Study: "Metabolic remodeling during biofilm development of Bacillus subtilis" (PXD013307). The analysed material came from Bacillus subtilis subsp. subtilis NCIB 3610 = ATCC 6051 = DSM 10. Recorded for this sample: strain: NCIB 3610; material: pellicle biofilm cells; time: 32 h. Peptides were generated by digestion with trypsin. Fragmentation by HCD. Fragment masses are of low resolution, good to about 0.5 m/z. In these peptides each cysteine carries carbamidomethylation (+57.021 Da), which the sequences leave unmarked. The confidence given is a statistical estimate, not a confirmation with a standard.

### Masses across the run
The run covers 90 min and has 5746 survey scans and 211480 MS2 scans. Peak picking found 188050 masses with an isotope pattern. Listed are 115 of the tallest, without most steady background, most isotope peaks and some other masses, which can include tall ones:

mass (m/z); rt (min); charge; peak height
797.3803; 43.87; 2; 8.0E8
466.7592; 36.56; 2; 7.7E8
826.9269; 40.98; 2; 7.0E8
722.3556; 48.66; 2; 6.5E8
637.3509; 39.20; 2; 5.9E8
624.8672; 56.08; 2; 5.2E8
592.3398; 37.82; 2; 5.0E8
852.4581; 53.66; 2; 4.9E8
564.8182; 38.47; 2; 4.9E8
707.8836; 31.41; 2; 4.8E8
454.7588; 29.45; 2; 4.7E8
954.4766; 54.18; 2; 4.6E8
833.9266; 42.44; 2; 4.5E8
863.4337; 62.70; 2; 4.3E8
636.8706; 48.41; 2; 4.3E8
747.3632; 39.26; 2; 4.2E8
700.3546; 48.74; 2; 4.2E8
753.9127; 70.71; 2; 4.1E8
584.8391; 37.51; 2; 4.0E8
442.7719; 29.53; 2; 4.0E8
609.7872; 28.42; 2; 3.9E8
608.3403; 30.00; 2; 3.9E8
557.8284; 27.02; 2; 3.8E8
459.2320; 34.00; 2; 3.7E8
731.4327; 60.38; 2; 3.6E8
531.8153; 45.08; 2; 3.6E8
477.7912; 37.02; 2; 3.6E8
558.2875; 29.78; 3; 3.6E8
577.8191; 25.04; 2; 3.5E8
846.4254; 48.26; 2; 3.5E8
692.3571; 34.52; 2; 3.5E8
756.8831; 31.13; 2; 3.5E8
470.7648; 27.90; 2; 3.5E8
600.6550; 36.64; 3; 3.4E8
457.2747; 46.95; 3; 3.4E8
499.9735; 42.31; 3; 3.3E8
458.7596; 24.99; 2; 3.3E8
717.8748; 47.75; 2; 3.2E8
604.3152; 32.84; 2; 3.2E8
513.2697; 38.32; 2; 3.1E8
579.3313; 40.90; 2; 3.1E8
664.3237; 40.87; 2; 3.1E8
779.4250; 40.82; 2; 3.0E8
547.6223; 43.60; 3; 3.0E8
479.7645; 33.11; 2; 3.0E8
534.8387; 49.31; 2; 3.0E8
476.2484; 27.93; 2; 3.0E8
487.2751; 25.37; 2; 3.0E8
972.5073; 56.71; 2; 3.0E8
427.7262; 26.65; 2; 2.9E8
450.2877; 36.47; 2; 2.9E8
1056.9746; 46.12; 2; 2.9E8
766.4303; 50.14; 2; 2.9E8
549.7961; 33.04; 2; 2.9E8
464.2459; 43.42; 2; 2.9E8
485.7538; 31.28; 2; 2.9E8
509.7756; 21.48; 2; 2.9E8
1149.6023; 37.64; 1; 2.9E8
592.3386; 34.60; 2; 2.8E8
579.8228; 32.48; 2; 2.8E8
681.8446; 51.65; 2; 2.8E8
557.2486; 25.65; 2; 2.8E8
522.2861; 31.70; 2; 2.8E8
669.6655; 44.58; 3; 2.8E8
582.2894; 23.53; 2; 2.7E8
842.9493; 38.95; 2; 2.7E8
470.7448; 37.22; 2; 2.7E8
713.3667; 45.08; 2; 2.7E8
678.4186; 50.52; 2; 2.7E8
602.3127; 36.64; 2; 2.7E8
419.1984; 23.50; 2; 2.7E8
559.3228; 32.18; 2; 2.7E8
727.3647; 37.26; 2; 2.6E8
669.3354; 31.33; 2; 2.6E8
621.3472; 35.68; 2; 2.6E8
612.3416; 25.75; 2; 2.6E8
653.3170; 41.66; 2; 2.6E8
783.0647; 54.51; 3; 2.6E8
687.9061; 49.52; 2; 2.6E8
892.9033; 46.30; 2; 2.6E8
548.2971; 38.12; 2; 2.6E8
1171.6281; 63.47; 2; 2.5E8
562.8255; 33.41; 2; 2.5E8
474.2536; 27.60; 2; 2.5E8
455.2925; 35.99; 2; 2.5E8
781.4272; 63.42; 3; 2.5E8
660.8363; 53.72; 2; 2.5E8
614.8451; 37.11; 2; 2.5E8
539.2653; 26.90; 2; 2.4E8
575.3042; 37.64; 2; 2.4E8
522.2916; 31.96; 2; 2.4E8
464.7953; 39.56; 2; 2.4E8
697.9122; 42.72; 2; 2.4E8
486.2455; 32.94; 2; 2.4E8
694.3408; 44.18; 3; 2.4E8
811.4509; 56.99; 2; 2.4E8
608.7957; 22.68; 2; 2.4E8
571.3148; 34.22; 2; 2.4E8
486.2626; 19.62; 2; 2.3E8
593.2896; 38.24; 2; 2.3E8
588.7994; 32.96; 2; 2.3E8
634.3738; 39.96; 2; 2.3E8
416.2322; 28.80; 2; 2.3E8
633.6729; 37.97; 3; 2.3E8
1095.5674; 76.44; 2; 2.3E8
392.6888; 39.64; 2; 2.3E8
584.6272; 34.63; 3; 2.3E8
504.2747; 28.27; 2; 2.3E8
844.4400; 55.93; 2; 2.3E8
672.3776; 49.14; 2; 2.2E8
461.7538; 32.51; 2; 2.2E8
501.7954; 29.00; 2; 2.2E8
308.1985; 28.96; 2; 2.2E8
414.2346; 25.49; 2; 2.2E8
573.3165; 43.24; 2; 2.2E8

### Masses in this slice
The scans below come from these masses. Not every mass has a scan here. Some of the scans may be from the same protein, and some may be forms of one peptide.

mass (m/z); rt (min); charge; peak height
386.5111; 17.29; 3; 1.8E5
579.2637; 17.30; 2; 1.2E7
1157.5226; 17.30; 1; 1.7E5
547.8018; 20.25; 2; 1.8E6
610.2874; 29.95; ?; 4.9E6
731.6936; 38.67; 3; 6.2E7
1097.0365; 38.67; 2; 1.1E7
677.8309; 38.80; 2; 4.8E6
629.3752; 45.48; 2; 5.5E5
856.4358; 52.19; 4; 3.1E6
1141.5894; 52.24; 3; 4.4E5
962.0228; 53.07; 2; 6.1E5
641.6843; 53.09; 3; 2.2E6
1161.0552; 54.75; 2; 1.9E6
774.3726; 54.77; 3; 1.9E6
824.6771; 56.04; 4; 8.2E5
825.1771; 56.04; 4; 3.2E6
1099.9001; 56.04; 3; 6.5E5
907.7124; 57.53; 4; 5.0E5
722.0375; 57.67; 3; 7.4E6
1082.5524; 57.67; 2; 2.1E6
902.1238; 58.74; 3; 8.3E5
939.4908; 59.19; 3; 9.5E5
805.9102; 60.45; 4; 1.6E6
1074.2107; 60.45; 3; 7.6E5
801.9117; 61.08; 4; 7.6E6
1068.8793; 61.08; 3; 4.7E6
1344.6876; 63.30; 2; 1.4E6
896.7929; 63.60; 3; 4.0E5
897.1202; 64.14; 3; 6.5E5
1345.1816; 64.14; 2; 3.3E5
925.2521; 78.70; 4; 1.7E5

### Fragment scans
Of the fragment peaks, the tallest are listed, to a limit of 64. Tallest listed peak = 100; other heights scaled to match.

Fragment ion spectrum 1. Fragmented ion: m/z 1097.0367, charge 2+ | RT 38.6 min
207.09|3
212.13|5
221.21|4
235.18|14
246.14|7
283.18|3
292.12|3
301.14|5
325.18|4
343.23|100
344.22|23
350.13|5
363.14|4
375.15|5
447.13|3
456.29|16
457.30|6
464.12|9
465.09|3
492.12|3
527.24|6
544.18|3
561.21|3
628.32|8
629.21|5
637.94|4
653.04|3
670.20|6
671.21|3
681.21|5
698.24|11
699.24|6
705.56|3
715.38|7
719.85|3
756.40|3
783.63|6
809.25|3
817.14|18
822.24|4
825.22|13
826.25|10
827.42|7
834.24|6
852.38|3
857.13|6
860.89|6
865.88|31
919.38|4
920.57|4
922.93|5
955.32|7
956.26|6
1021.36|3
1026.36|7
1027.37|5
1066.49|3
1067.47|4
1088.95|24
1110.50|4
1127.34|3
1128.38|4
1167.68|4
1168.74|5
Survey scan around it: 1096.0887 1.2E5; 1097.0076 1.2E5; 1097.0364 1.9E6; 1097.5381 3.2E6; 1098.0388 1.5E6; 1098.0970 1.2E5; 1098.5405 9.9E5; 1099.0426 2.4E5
Rank 1: YGENPHQEATFYQTALPVK
Certainty: 99%
Source protein: Bifunctional purine biosynthesis protein PurH (purH, P12048)
Assigned peaks:
y3	343.23
y15++	865.88
precursor-NH3++	1088.95
y14++	817.14
y4	456.29
b6	698.24
b7	826.25
b4	464.12
y6	628.32
b8	955.32
b9	1026.36
y2	246.14
a6	670.20
y4 iso1	457.30
y5	527.24
b6 iso1	699.24
b9 iso1	1027.37
b6-NH3	681.21
b3	350.13
y3-H2O	325.18
y10	1167.68
y8	919.38
y7	756.40
b4 iso1	465.09
b5-NH3	544.18
b4-NH3	447.13
b7-NH3	809.25
b5	561.21
y9	1066.49
b10	1127.34

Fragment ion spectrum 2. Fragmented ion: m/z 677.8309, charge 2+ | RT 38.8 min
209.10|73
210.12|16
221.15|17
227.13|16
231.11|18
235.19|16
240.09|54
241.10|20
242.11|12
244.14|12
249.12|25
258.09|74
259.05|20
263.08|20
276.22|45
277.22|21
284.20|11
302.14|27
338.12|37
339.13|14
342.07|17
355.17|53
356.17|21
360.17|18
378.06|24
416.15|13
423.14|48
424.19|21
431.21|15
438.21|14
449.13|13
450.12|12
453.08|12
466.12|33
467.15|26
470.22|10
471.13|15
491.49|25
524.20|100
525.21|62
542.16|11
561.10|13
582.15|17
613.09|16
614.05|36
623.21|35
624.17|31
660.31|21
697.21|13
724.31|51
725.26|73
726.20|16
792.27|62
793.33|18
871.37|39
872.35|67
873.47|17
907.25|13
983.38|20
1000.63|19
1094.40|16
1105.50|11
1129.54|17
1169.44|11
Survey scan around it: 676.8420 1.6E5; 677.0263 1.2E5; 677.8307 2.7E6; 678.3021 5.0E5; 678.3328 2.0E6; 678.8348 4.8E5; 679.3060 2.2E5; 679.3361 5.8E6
Rank 1: EPEQFTVTFEK
Certainty: 99%
Source protein: Bifunctional purine biosynthesis protein PurH (purH, P12048)
Assigned peaks:
y4	524.20
y2-H2O	258.09
b2-H2O	209.10
y6	724.31
y3	423.14
y2	276.22
y7	871.37
b3-H2O	338.12
y5	623.21
b4-H2O	466.12
b2	227.13

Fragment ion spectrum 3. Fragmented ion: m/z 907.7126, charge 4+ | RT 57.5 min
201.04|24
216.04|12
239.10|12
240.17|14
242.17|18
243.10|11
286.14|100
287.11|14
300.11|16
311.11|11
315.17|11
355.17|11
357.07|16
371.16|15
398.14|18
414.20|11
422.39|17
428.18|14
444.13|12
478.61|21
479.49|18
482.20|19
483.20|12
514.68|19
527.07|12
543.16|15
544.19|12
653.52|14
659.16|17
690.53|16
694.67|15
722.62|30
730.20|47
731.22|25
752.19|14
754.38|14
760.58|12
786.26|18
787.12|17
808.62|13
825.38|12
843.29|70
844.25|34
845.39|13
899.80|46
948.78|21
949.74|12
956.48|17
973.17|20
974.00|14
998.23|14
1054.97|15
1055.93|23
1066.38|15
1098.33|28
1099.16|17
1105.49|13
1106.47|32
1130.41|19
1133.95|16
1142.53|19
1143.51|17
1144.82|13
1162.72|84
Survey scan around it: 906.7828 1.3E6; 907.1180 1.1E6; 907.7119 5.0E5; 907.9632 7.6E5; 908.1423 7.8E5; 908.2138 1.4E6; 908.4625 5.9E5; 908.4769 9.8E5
Rank 1: HTAAYDALIADYLTNVVGEKEPEQFTVTFEKK
Certainty: 90%
Source protein: Bifunctional purine biosynthesis protein PurH (purH, P12048)
Assigned peaks:
b8	843.29
b7	730.20
b8 iso1	844.25
b7 iso1	731.22
y16++	948.78
b9++	478.61
b11	1142.53
b6	659.16
b8++	422.39
b9	956.48
y18++	1054.97
y17++	998.23
y19++	1105.49
b8-H2O	825.38
b2	239.10
b14++	760.58

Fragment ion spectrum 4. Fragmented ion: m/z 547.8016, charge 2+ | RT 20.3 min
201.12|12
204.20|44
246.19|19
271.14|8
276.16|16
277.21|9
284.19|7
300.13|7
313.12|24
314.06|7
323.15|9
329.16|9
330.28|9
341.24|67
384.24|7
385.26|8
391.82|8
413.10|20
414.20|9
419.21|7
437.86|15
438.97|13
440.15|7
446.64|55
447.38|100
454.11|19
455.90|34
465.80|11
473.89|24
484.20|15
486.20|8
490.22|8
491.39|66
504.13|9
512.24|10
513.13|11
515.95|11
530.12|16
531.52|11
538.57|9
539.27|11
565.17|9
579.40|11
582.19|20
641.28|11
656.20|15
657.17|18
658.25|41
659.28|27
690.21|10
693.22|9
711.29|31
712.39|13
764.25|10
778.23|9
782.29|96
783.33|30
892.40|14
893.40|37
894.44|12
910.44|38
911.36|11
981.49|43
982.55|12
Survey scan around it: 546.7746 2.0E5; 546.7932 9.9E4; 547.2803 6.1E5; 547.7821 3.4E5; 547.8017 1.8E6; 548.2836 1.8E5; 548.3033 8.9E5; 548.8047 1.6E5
Rank 1: IAQAEQLHGK
Certainty: 99%
Source protein: Bifunctional purine biosynthesis protein PurH (purH, P12048)
Assigned peaks:
y7	782.29
y3	341.24
y9++	491.39
y2	204.20
y9	981.49
y8	910.44
y8++	455.90
y6	711.29
y7 iso1	783.33
b3	313.12
y5	582.19
y4	454.11
y8-H2O	892.40
y6 iso1	712.39
y9 iso1	982.55
b6	641.28
b5	513.13
y8 iso1	911.36
y3-H2O	323.15
y7++	391.82
b4	384.24

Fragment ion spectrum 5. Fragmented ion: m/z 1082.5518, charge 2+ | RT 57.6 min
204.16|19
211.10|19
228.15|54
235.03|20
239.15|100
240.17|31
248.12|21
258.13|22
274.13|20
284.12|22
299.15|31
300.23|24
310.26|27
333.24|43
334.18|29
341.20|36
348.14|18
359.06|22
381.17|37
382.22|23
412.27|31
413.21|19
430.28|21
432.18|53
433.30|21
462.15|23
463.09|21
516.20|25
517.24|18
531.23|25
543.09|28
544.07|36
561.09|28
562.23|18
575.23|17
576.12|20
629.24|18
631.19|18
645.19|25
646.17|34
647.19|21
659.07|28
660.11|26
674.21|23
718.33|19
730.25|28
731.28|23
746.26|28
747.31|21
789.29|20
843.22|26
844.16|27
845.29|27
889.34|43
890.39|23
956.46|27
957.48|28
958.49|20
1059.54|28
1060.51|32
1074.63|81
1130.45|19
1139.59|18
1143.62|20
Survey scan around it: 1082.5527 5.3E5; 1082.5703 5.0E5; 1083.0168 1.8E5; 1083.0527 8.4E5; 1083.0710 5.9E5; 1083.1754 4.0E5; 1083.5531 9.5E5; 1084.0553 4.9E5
Relative to scan 3, this peptide measures about 1463.73 Da lighter. The peaks in common include that scan's b2, b6, b7, b8 and b9.
Rank 1: HTAAYDALIADYLTNVVGEK
Certainty: 99%
Source protein: Bifunctional purine biosynthesis protein PurH (purH, P12048)
Assigned peaks:
b2	239.15
y4	432.18
y3	333.24
b4	381.17
b5	544.07
y7	746.26
b7	730.25
b6	659.07
b9	956.46
b3	310.26
b8	843.22
a5	516.20
y6	645.19
y5	531.23
y2-H2O	258.13
y4 iso1	433.30
a2	211.10
a6	631.19

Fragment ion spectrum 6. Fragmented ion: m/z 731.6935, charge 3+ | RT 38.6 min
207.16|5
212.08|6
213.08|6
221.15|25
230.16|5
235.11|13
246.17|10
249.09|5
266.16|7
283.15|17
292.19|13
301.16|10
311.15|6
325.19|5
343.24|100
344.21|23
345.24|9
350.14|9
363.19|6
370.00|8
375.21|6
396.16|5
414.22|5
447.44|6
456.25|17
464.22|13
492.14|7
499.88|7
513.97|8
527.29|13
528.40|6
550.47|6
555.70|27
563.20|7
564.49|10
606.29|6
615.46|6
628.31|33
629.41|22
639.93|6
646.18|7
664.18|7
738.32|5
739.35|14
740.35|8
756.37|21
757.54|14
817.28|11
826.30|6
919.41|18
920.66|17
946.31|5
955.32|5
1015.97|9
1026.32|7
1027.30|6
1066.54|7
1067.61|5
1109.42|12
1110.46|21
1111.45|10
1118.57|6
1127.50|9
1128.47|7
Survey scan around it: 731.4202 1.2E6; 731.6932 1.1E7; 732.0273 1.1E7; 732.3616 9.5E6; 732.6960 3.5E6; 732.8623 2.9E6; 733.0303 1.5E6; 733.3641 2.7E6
The same neutral mass as scan 1, in a different charge state and at about the same time. Shared peaks include scan 1's y3, y4, y5, y6, y7, y8, y9 and y14++.
Rank 1: YGENPHQEATFYQTALPVK
Certainty: 99%
Source protein: Bifunctional purine biosynthesis protein PurH (purH, P12048)
Assigned peaks:
y3	343.24
y6	628.31
b10-NH3++ or b10-H2O++	555.70
b2	221.15
y7	756.37
y8	919.41
y4	456.25
y7-NH3 or y13-H2O++	739.35
b4	464.22
y5	527.29
b10-H2O	1109.42
y14++	817.28
y2	246.17
b10++	564.49
b10	1127.50
b3	350.14
b9++	513.97
y9	1066.54
b10 iso1	1128.47
b9	1026.32
b7	826.30
y7-H2O	738.32
b8	955.32
y3-H2O	325.19
y9 iso1	1067.61

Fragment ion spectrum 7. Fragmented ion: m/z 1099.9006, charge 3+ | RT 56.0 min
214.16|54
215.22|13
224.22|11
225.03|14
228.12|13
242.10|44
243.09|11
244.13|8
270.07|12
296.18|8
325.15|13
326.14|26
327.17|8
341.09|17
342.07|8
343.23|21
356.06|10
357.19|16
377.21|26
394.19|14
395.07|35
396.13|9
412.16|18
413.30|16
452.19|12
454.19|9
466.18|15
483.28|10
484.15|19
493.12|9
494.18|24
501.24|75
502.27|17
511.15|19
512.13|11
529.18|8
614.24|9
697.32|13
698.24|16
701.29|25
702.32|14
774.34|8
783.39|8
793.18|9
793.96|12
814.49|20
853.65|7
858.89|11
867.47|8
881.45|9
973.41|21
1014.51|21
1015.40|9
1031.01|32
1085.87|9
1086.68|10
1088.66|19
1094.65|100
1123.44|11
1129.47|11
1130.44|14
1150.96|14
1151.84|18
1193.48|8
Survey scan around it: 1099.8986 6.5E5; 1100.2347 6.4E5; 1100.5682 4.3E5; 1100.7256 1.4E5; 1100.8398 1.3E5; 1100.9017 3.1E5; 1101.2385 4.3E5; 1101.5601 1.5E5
Rank 1: QLTSVQGGLLIQDLDMHGFDDAEISIPTKR
Certainty: 90%
Source protein: Bifunctional purine biosynthesis protein PurH (purH, P12048)
Assigned peaks:
y19++	1094.65
y4	501.24
a2	214.16
b2	242.10
b3-NH3	326.14
y6	701.29
b3	343.23
y17++	973.41
y9	1014.51
y7	814.49
b4-H2O	412.16
y4 iso1	502.27
y6 iso1	702.32
y20++	1150.96
b2-NH3	225.03
b3-H2O	325.15
b7-NH3	697.32
y10	1129.47
y15++	858.89
y4-H2O	483.28
y9 iso1	1015.40
y5	614.24
b5	529.18
b9-NH3	867.47

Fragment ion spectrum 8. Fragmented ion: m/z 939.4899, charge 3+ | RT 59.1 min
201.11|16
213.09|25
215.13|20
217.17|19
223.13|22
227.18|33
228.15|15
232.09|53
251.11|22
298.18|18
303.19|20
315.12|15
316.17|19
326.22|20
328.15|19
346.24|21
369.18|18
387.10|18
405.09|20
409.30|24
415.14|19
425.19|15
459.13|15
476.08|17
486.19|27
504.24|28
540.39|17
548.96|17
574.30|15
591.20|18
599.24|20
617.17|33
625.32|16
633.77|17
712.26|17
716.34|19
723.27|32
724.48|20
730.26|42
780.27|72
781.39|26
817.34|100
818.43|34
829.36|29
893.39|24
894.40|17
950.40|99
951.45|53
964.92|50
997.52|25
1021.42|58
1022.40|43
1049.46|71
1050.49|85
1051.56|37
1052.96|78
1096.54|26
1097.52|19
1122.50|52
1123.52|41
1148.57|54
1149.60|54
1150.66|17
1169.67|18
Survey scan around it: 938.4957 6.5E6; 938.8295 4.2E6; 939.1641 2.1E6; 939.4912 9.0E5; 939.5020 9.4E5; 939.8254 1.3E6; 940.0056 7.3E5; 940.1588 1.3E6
Rank 1: KLLQENGVDVIGISEVTGFPEIMDGR
Certainty: 90%
Source protein: Bifunctional purine biosynthesis protein PurH (purH, P12048)
Assigned peaks:
y7	817.34
b20++	1049.46
y9	1021.42
y2	232.09
y10	1122.50
y9 iso1	1022.40
y10 iso1	1123.52
y7 iso1	818.43
b10	1096.54
b9	997.52
y7++	409.30
b10 iso1	1097.52
y5	591.20
b12++	633.77
b10++	548.96

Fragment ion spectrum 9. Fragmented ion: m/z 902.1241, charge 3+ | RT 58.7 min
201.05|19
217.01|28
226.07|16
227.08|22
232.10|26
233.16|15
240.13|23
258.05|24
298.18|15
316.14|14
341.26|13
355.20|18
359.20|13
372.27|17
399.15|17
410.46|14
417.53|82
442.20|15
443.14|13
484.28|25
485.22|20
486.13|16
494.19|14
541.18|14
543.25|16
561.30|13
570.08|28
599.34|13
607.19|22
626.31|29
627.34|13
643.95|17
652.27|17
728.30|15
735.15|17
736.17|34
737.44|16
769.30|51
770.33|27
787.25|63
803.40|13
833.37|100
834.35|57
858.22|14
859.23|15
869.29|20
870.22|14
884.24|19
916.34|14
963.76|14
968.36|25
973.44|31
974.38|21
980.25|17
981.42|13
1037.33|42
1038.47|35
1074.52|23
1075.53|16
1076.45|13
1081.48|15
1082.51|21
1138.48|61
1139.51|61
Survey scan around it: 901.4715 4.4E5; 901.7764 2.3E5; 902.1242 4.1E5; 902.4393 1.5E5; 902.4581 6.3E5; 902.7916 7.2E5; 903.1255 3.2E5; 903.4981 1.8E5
Rank 1: LLQENGVDVIGISEVTGFPEIM(+15.99)DGR
Certainty: 99%
Source protein: Bifunctional purine biosynthesis protein PurH (purH, P12048)
Assigned peaks:
y7	833.37
y10 or b11	1138.48
y9	1037.33
y9 iso1	1038.47
y6	736.17
b12++	626.31
y2	232.10
b9	968.36
b4	484.28
b2	227.08
y5	607.19
b8	869.29
b3	355.20
y8	980.25
b10	1081.48
y4	494.19
b8 iso1	870.22
y8 iso1	981.42

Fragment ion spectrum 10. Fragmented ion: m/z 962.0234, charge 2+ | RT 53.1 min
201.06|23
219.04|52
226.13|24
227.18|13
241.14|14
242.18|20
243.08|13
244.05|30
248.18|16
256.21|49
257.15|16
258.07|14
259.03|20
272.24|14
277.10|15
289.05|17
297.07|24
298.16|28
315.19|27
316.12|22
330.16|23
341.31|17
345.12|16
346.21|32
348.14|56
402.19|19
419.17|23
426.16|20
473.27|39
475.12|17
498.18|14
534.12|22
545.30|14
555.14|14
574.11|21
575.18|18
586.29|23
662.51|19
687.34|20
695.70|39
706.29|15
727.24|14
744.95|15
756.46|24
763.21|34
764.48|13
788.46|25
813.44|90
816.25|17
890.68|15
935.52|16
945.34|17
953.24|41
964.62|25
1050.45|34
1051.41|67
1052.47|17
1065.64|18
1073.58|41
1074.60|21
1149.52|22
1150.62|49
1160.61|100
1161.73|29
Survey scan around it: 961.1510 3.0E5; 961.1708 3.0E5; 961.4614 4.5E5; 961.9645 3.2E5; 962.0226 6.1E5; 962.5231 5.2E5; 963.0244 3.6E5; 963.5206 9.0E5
Rank 1: AFEADKTSIFGGIIALNR
Certainty: 99%
Source protein: Bifunctional purine biosynthesis protein PurH (purH, P12048)
Assigned peaks:
y11	1160.61
y8	813.44
b3	348.14
b2	219.04
y10	1073.58
precursor-H2O++	953.24
y4	473.27
y13++	695.70
b7	763.21
y11 iso1	1161.73
y15++	788.46
y7	756.46
y5	586.29
b2-H2O	201.06
b4	419.17
b3-H2O	330.16
b5	534.12
b11-H2O	1149.52
y10 iso1	1074.60
y3	402.19
b9-H2O	945.34
y2	289.05

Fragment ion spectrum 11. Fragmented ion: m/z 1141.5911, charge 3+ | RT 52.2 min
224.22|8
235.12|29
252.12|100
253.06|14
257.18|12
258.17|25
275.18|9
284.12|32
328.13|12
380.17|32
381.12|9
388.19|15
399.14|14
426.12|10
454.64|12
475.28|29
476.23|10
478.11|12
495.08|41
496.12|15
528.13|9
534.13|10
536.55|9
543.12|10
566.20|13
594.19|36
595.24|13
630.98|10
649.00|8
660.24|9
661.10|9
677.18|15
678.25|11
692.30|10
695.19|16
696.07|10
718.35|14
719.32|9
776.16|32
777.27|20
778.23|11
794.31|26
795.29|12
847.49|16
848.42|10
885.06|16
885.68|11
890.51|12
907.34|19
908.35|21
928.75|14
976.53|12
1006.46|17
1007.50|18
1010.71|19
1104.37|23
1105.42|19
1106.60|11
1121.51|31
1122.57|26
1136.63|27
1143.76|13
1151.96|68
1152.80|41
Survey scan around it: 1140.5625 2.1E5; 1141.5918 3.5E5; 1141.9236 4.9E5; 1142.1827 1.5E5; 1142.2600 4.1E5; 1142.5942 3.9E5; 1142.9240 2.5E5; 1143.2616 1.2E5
Rank 1: NHQDVTVIVDPADYSPVLNQIKEEGSVSLQK
Certainty: 99%
Source protein: Bifunctional purine biosynthesis protein PurH (purH, P12048)
Assigned peaks:
b2	252.12
y21++	1151.96
b4	495.08
b5	594.19
b3	380.17
b7-H2O	776.16
b10	1121.51
y4	475.28
b10 iso1	1122.57
b7	794.31
y10 or b10-NH3	1104.37
b7-H2O iso1	777.27
b8	907.34
b9	1006.46
b6	695.19
y8	847.49
y16++	885.06
b6-H2O	677.18
y3	388.19
b4 iso1	496.12
y7	718.35
y17++	928.75
b5 iso1	595.24
y9	976.53
b7 iso1	795.29
y2-H2O	257.18
b4-NH3	478.11
y4 iso1	476.23
y8 iso1	848.42
b3 iso1	381.12
y2	275.18

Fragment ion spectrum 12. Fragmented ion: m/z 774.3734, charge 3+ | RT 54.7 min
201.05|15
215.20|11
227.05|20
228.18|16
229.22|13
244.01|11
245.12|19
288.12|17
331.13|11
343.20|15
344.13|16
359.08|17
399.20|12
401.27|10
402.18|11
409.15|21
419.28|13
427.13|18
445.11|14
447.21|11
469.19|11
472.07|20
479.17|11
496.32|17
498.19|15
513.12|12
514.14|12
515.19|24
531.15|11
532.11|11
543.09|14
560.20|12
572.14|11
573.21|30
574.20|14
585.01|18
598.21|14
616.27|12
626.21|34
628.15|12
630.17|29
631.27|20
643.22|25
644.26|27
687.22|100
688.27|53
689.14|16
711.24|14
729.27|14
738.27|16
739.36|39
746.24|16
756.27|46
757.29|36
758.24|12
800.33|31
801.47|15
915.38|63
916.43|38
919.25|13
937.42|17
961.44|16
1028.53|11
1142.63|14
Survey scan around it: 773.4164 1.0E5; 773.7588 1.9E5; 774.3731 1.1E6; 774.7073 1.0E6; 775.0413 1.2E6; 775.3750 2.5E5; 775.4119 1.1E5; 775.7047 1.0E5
Rank 1: EDVTYEEAIENIDIGGPGMLR
Certainty: 99%
Source protein: Bifunctional purine biosynthesis protein PurH (purH, P12048)
Assigned peaks:
y7	687.22
y9	915.38
y7 iso1	688.27
y9 iso1	916.43
y8	800.33
y5	573.21
y6	630.17
y10++	515.19
b2	245.12
b4-H2O	427.13
y2	288.12
b8	937.42
b3 or y7++	344.13
y8 iso1	801.47
y11	1142.63
b4	445.11
y5 iso1	574.20
b8-H2O	919.25
y3	419.28
y10	1028.53

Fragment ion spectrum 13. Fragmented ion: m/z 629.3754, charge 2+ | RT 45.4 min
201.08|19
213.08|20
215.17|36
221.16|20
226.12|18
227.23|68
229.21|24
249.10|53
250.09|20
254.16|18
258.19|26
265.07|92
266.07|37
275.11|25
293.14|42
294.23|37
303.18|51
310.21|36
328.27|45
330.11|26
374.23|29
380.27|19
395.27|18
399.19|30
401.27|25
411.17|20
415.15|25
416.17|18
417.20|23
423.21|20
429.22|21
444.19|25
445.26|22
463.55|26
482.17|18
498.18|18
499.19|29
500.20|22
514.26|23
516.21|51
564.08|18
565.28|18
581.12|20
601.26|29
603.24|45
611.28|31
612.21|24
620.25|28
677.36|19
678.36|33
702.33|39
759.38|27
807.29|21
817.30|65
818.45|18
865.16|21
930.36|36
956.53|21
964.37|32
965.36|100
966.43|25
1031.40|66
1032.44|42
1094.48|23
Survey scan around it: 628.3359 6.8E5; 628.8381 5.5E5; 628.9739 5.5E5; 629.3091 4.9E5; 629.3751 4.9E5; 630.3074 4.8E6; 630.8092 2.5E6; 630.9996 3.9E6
Rank 1: LLTLDVSAAVQK
Certainty: 99%
Source protein: Bifunctional purine biosynthesis protein PurH (purH, P12048)
Assigned peaks:
b2	227.23
y10	1031.40
y8	817.30
y5	516.21
b3	328.27
y6	603.24
y10 iso1	1032.44
y7	702.33
b3-H2O	310.21
y9	930.36
y3	374.23
y5-NH3	499.19
precursor-H2O++	620.25
y2	275.11
b11-NH3	1094.48
b4-H2O	423.21
y5-H2O	498.18
y8 iso1	818.45

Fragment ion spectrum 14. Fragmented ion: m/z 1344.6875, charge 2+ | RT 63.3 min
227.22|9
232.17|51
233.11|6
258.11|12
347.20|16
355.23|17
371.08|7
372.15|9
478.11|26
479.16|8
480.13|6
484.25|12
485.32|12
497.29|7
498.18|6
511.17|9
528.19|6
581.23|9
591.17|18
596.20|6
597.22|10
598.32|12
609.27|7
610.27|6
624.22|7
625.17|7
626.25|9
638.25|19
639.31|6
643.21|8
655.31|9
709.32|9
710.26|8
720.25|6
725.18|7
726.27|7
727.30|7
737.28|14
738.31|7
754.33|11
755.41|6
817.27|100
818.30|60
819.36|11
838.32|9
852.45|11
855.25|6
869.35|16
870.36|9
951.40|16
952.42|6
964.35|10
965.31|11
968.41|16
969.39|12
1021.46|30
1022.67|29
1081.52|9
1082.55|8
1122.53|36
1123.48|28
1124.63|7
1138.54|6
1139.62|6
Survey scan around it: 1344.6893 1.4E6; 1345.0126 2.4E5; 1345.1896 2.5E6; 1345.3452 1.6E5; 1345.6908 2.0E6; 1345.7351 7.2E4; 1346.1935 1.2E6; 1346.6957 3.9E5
Compared with scan 9, this peptide measures about 15.99 Da lighter. The peaks in common include scan 9's b2, b3, b4, b8, b9, b10 and y2. Moved by the same mass: scan 9's y4 to 478.11, y5 to 591.17, y6 to 720.25, y7 to 817.27, y8 to 964.35.
Rank 1: LLQENGVDVIGISEVTGFPEIMDGR
Certainty: 99%
Source protein: Bifunctional purine biosynthesis protein PurH (purH, P12048)
Assigned peaks:
y7	817.27
y7 iso1	818.30
y2	232.17
y10	1122.53
y9	1021.46
y10 iso1	1123.48
y4	478.11
b6-NH3	638.25
y5	591.17
b3	355.23
b9-NH3	951.40
y3	347.20
b9	968.41
b8	869.35
b7-NH3	737.28
b4	484.25
b5	598.32
b9 iso1	969.39
b7	754.33
b8-NH3	852.45
y8	964.35
b8 iso1	870.36
b5-NH3	581.23
b2	227.22
b10	1081.52
b6	655.31
y4 iso1	479.16
b7-NH3 iso1	738.31
b9-NH3 iso1	952.42
b6-NH3 iso1	639.31
b11	1138.54
b7 iso1	755.41
y6	720.25

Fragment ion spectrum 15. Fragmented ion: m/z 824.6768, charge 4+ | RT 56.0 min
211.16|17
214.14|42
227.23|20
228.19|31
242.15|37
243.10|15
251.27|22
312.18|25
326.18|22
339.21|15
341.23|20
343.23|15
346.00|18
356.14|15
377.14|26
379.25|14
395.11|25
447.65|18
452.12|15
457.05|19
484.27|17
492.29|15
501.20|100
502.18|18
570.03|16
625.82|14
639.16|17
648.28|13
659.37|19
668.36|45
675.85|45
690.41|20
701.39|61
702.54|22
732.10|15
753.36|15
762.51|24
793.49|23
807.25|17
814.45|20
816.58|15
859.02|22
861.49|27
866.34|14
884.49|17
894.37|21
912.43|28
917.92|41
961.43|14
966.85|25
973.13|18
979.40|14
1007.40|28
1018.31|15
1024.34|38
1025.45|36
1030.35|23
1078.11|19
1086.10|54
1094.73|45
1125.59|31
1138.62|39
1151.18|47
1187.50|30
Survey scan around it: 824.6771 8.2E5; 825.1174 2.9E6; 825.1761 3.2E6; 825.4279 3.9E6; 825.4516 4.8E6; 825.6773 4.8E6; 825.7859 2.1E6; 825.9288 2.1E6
Rank 1: unknown

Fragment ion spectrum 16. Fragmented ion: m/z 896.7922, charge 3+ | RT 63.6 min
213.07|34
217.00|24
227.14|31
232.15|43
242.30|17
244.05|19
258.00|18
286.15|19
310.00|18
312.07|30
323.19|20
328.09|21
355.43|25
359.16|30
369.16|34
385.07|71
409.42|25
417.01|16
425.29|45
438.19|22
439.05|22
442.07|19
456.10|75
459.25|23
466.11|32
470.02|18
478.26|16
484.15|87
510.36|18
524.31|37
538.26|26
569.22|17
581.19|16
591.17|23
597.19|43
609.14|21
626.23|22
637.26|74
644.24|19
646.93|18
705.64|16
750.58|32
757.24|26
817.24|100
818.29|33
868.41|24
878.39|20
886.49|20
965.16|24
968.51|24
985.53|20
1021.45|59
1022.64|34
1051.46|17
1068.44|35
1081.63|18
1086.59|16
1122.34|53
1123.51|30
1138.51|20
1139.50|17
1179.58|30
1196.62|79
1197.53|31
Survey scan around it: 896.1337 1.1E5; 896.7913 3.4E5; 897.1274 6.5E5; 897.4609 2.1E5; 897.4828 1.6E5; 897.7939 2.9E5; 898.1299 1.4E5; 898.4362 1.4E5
Same neutral mass as scan 14, at another charge and at about the same time. The peaks in common include that scan's b10, b11, y2, y4, y5, y7, y9 and y10.
Rank 1: LLQENGVDVIGISEVTGFPEIMDGR
Certainty: 99%
Source protein: Bifunctional purine biosynthesis protein PurH (purH, P12048)
Assigned peaks:
y7	817.24
b4	484.15
b6-H2O	637.26
y9	1021.45
y10	1122.34
y2	232.15
y9 iso1	1022.64
y7 iso1	818.29
b2	227.14
y10 iso1	1123.51
y7++	409.42
b9	968.51
y5	591.17
b12++	626.23
b11	1138.51
b10	1081.63
b11 iso1	1139.50
b5-NH3	581.19
y4	478.26

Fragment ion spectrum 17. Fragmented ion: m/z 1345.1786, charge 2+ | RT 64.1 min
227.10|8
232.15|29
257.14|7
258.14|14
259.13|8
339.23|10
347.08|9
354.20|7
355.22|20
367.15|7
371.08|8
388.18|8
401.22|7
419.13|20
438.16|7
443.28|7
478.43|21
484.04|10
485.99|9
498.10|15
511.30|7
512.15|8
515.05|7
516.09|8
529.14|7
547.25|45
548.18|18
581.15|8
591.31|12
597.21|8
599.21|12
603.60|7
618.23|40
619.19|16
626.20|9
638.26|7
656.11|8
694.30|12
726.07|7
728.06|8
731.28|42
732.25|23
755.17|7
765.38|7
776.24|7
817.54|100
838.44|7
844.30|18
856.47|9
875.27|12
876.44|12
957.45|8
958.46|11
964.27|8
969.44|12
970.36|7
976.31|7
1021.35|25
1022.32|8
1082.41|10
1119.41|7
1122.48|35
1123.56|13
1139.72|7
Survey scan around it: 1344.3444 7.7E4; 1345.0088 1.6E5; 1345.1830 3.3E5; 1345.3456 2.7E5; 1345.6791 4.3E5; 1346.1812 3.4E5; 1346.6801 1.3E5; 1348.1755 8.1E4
Relative to scan 14, this peptide measures about 0.98 Da heavier. Shared peaks include that scan's y2, y3, y4, y5, y7, y8, y9 and y10.
Rank 1: LLQEN(+0.98)GVDVIGISEVTGFPEIMDGR
Certainty: 98%
Source protein: Bifunctional purine biosynthesis protein PurH (purH, P12048)
Assigned peaks:
y7	817.54
y10	1122.48
y2	232.15
y9	1021.35
y4	478.43
b3	355.22
y10 iso1	1123.56
b5	599.21
b9	969.44
y5	591.31
b4	484.04
b10	1082.41
y3	347.08
b6	656.11
y9 iso1	1022.32
b2	227.10
b5-H2O	581.15
y8	964.27
b6-H2O	638.26
b7	755.17
b9 iso1	970.36
b11	1139.72

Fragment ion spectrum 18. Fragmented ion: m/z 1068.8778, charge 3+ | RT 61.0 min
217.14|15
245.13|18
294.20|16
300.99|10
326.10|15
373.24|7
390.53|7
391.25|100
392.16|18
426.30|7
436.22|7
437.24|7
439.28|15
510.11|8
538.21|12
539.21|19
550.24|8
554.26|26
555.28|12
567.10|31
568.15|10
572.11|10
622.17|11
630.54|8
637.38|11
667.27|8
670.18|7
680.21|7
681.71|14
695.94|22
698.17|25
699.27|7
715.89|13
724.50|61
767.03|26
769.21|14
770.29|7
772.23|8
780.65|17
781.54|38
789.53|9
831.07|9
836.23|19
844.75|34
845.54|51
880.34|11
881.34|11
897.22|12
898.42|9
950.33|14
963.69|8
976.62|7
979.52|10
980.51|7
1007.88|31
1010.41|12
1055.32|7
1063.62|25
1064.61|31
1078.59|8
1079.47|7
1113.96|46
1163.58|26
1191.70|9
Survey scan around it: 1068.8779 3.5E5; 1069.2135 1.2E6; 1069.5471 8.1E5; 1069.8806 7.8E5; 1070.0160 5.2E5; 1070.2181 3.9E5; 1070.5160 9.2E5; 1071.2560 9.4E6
Rank 1: GNEEHMAQINEHGIQPIDLVVVNLYPFK
Certainty: 99%
Source protein: Bifunctional purine biosynthesis protein PurH (purH, P12048)
Assigned peaks:
y3	391.25
b13++	724.50
b20++	1113.96
y6	781.54
b15++	844.75
b18++	1007.88
b5	567.10
y4	554.26
b6	698.17
b12++	695.94
a5	539.21
y3 iso1	392.16
b14++	780.65
y2	294.20
b17++	950.33
b7	769.21
b8	897.22
b9	1010.41
y4 iso1	555.28
b3	300.99
y8	979.52
b5 iso1	568.15
y10	1191.70
y5	667.27
b5-NH3	550.24
y9	1078.59
a6	670.18
b7 iso1	770.29
y8 iso1	980.51
b6-H2O	680.21
y17++	976.62
y3-H2O	373.24
b6 iso1	699.27

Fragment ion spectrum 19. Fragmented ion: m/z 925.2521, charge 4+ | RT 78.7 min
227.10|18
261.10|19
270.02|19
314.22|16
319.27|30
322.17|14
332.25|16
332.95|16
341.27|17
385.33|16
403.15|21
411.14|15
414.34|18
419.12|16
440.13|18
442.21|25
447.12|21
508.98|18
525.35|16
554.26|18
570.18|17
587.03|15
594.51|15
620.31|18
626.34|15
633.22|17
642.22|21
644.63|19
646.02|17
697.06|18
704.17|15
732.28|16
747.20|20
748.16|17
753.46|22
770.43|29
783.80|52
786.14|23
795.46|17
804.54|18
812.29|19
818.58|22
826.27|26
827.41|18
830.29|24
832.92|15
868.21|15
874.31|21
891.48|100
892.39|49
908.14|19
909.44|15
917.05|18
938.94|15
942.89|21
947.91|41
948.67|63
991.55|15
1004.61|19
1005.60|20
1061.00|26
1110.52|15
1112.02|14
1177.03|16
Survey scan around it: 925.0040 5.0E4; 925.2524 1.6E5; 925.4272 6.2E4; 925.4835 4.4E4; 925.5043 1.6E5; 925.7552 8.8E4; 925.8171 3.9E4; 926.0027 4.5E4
Rank 1: EVDKATAEALHNIFLEIIIAPSFSQEALDVLTAK selected as M+1
Certainty: 90%
Source protein: Bifunctional purine biosynthesis protein PurH (purH, P12048)
Assigned peaks:
b16++	891.48
b17++	947.91
y3	319.27
b14++	770.43
b18++	1004.61
b13++	697.06
b5-H2O	525.35
b6-H2O	626.34

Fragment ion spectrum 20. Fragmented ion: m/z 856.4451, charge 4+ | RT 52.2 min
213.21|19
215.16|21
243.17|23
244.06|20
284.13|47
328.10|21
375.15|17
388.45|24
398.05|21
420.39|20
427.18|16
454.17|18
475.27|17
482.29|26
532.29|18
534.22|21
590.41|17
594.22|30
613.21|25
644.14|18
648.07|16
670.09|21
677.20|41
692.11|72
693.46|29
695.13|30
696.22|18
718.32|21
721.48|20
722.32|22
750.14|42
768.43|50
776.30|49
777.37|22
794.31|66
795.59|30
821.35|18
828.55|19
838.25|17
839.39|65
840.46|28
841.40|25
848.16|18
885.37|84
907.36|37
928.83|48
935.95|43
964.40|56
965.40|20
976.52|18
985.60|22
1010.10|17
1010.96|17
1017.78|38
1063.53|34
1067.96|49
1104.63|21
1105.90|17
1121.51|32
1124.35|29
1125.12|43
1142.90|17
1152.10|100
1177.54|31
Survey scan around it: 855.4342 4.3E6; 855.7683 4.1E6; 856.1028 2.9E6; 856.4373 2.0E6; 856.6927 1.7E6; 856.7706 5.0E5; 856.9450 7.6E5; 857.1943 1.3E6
The same neutral mass as scan 11, at another charge and at about the same time. Shared peaks include scan 11's b8, b10, y4, y7, y9, y16++, y17++ and y21++.
Rank 1: NHQDVTVIVDPADYSPVLNQIKEEGSVSLQK
Certainty: 90%
Source protein: Bifunctional purine biosynthesis protein PurH (purH, P12048)
Assigned peaks:
y21++	1152.10
y16++	885.37
b7	794.31
y23+++	839.39
b7-H2O	776.30
y19++	1067.96
y17++	928.83
b6-H2O	677.20
b8	907.36
b10	1121.51
b6	695.13
b5	594.22
b7-H2O iso1	777.37
y7	718.32
y10	1104.63
y9	976.52
b8++	454.17
y16+++	590.41
y18++	1010.10
y4	475.27

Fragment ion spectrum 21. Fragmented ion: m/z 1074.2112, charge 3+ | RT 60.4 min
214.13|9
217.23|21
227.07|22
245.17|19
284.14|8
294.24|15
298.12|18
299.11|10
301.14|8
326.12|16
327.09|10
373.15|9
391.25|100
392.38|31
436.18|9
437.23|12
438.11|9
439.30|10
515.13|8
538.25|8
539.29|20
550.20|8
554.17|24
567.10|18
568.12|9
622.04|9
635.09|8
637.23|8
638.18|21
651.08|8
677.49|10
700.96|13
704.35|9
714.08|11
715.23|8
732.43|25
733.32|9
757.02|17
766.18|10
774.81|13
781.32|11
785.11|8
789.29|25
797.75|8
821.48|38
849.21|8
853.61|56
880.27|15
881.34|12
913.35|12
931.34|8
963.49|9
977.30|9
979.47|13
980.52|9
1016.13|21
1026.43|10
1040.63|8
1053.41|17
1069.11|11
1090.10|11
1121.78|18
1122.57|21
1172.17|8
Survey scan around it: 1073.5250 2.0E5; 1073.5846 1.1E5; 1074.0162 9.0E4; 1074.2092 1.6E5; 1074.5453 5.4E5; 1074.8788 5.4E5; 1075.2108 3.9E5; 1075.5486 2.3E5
Against scan 18, this peptide measures about 16.00 Da heavier. Recurring here: that scan's b3, b5, y2, y3, y4, y6 and y8. Moved by the same mass, divided by the ion's charge: that scan's b6 to 714.08, b7 to 785.11, b8 to 913.35, b9 to 1026.43, b20++ to 1121.78.
Rank 1: GNEEHM(+15.99)AQINEHGIQPIDLVVVNLYPFK
Certainty: 99%
Source protein: Bifunctional purine biosynthesis protein PurH (purH, P12048)
Assigned peaks:
y3	391.25
y3 iso1	392.38
b13++ or y19+++	732.43
y4	554.17
b5	567.10
b20++	1121.78
y7	880.27
y2	294.24
y8	979.47
b8	913.35
b6	714.08
y6	781.32
b9	1026.43
y3-H2O	373.15
b5 iso1	568.12
y8 iso1	980.52
b5++ or b3-NH3	284.14
y24+++	931.34
b5-NH3	550.20
b7	785.11
b3	301.14
b11++	635.09

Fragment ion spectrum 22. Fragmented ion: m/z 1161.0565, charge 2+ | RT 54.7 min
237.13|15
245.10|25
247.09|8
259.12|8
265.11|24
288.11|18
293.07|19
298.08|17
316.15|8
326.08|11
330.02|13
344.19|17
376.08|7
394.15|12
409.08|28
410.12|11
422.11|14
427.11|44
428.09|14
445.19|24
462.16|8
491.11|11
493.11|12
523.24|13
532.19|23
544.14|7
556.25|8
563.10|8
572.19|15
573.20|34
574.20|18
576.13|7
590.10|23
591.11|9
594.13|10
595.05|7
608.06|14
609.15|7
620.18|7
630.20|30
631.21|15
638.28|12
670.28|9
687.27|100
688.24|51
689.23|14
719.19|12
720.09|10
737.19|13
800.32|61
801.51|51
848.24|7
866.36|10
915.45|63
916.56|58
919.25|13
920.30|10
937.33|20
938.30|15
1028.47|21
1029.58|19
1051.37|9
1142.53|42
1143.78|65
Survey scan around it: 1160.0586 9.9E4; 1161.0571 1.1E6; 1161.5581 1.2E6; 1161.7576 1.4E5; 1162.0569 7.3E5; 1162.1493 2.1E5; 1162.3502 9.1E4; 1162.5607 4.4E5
Same neutral mass as scan 12, in a different charge state and at about the same time. Shared peaks include that scan's y2, y5, y6, y7, y8, y9, y10 and y11.
Rank 1: EDVTYEEAIENIDIGGPGMLR
Certainty: 99%
Source protein: Bifunctional purine biosynthesis protein PurH (purH, P12048)
Assigned peaks:
y7	687.27
y9	915.45
y8	800.32
y7 iso1	688.24
b4-H2O	427.11
y11	1142.53
y5	573.20
y6	630.20
b2	245.10
b4	445.19
b5-H2O	590.10
y10	1028.47
b8	937.33
y2	288.11
b3	344.19
b8 iso1	938.30
y6 iso1	631.21
b5	608.06
b4-H2O iso1	428.09
b6	737.19
b8-H2O	919.25
b6-H2O	719.19
b3-H2O	326.08
b7	866.36
b5-H2O iso1	591.11
y7-NH3	670.28
a3	316.15
y5-NH3	556.25
b5 iso1	609.15
b7-H2O	848.24

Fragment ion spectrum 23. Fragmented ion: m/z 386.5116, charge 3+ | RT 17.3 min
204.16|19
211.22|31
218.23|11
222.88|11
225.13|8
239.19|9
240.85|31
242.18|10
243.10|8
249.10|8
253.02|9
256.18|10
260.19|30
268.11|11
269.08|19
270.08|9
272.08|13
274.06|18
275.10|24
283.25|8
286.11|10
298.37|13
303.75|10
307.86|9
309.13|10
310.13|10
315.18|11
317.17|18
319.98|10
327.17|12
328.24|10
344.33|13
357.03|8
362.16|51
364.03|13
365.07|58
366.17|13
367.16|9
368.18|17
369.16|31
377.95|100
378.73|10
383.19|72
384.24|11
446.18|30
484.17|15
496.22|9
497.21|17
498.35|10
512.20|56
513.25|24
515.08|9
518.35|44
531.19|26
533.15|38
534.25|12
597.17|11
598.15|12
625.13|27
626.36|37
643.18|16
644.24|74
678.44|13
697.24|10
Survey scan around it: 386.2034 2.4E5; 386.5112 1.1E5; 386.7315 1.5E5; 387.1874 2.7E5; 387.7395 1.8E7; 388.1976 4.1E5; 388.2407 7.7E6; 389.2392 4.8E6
Rank 1: HMNPCGVGTGK
Certainty: 99%
Source protein: Bifunctional purine biosynthesis protein PurH (purH, P12048)
Assigned peaks:
b3	383.19
y4	362.16
y6	518.35
b4++	240.85
b2	269.08
y2	204.16
y7	678.44
b3 iso1	384.24
b6	697.24

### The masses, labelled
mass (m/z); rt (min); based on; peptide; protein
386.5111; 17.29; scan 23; HMNPCGVGTGK; purH
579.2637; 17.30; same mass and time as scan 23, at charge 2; HMNPCGVGTGK; purH
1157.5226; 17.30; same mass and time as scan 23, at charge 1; HMNPCGVGTGK; purH
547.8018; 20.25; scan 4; IAQAEQLHGK; purH
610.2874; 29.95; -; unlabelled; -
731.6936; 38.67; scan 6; YGENPHQEATFYQTALPVK; purH
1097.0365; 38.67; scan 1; YGENPHQEATFYQTALPVK; purH
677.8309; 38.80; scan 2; EPEQFTVTFEK; purH
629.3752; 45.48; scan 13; LLTLDVSAAVQK; purH
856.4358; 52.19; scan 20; NHQDVTVIVDPADYSPVLNQIKEEGSVSLQK; purH
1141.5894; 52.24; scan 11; NHQDVTVIVDPADYSPVLNQIKEEGSVSLQK; purH
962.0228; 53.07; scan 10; AFEADKTSIFGGIIALNR; purH
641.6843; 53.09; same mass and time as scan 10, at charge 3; AFEADKTSIFGGIIALNR; purH
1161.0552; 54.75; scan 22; EDVTYEEAIENIDIGGPGMLR; purH
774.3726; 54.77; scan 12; EDVTYEEAIENIDIGGPGMLR; purH
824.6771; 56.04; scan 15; unlabelled; -
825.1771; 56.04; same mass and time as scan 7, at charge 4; QLTSVQGGLLIQDLDMHGFDDAEISIPTKR; purH
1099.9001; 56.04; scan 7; QLTSVQGGLLIQDLDMHGFDDAEISIPTKR; purH
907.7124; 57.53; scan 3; HTAAYDALIADYLTNVVGEKEPEQFTVTFEKK; purH
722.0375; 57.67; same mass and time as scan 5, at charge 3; HTAAYDALIADYLTNVVGEK; purH
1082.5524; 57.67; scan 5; HTAAYDALIADYLTNVVGEK; purH
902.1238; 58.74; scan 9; LLQENGVDVIGISEVTGFPEIM(+15.99)DGR; purH
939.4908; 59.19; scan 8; KLLQENGVDVIGISEVTGFPEIMDGR; purH
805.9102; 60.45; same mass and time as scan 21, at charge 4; GNEEHM(+15.99)AQINEHGIQPIDLVVVNLYPFK; purH
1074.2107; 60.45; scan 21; GNEEHM(+15.99)AQINEHGIQPIDLVVVNLYPFK; purH
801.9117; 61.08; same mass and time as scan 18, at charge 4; GNEEHMAQINEHGIQPIDLVVVNLYPFK; purH
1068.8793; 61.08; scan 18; GNEEHMAQINEHGIQPIDLVVVNLYPFK; purH
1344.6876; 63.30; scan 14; LLQENGVDVIGISEVTGFPEIMDGR; purH
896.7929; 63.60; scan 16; LLQENGVDVIGISEVTGFPEIMDGR; purH
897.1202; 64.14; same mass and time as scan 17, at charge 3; LLQEN(+0.98)GVDVIGISEVTGFPEIMDGR; purH
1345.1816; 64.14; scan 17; LLQEN(+0.98)GVDVIGISEVTGFPEIMDGR; purH
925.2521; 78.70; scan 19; EVDKATAEALHNIFLEIIIAPSFSQEALDVLTAK selected as M+1; purH

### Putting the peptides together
- Scans 1, 2, 3, 4, 5, 6, 7, 8, 9, 10, 11, 12, 13, 14, 16, 17, 18, 19, 20, 21, 22 and 23: 15 peptides of Bifunctional purine biosynthesis protein PurH (purH, P12048). These scans cover residues 38-63, 80-107, 113-133, 138-168, 179-210, 215-233, 236-245, 275-285, 294-345, 350-361 and 364-393 of its 512 residues.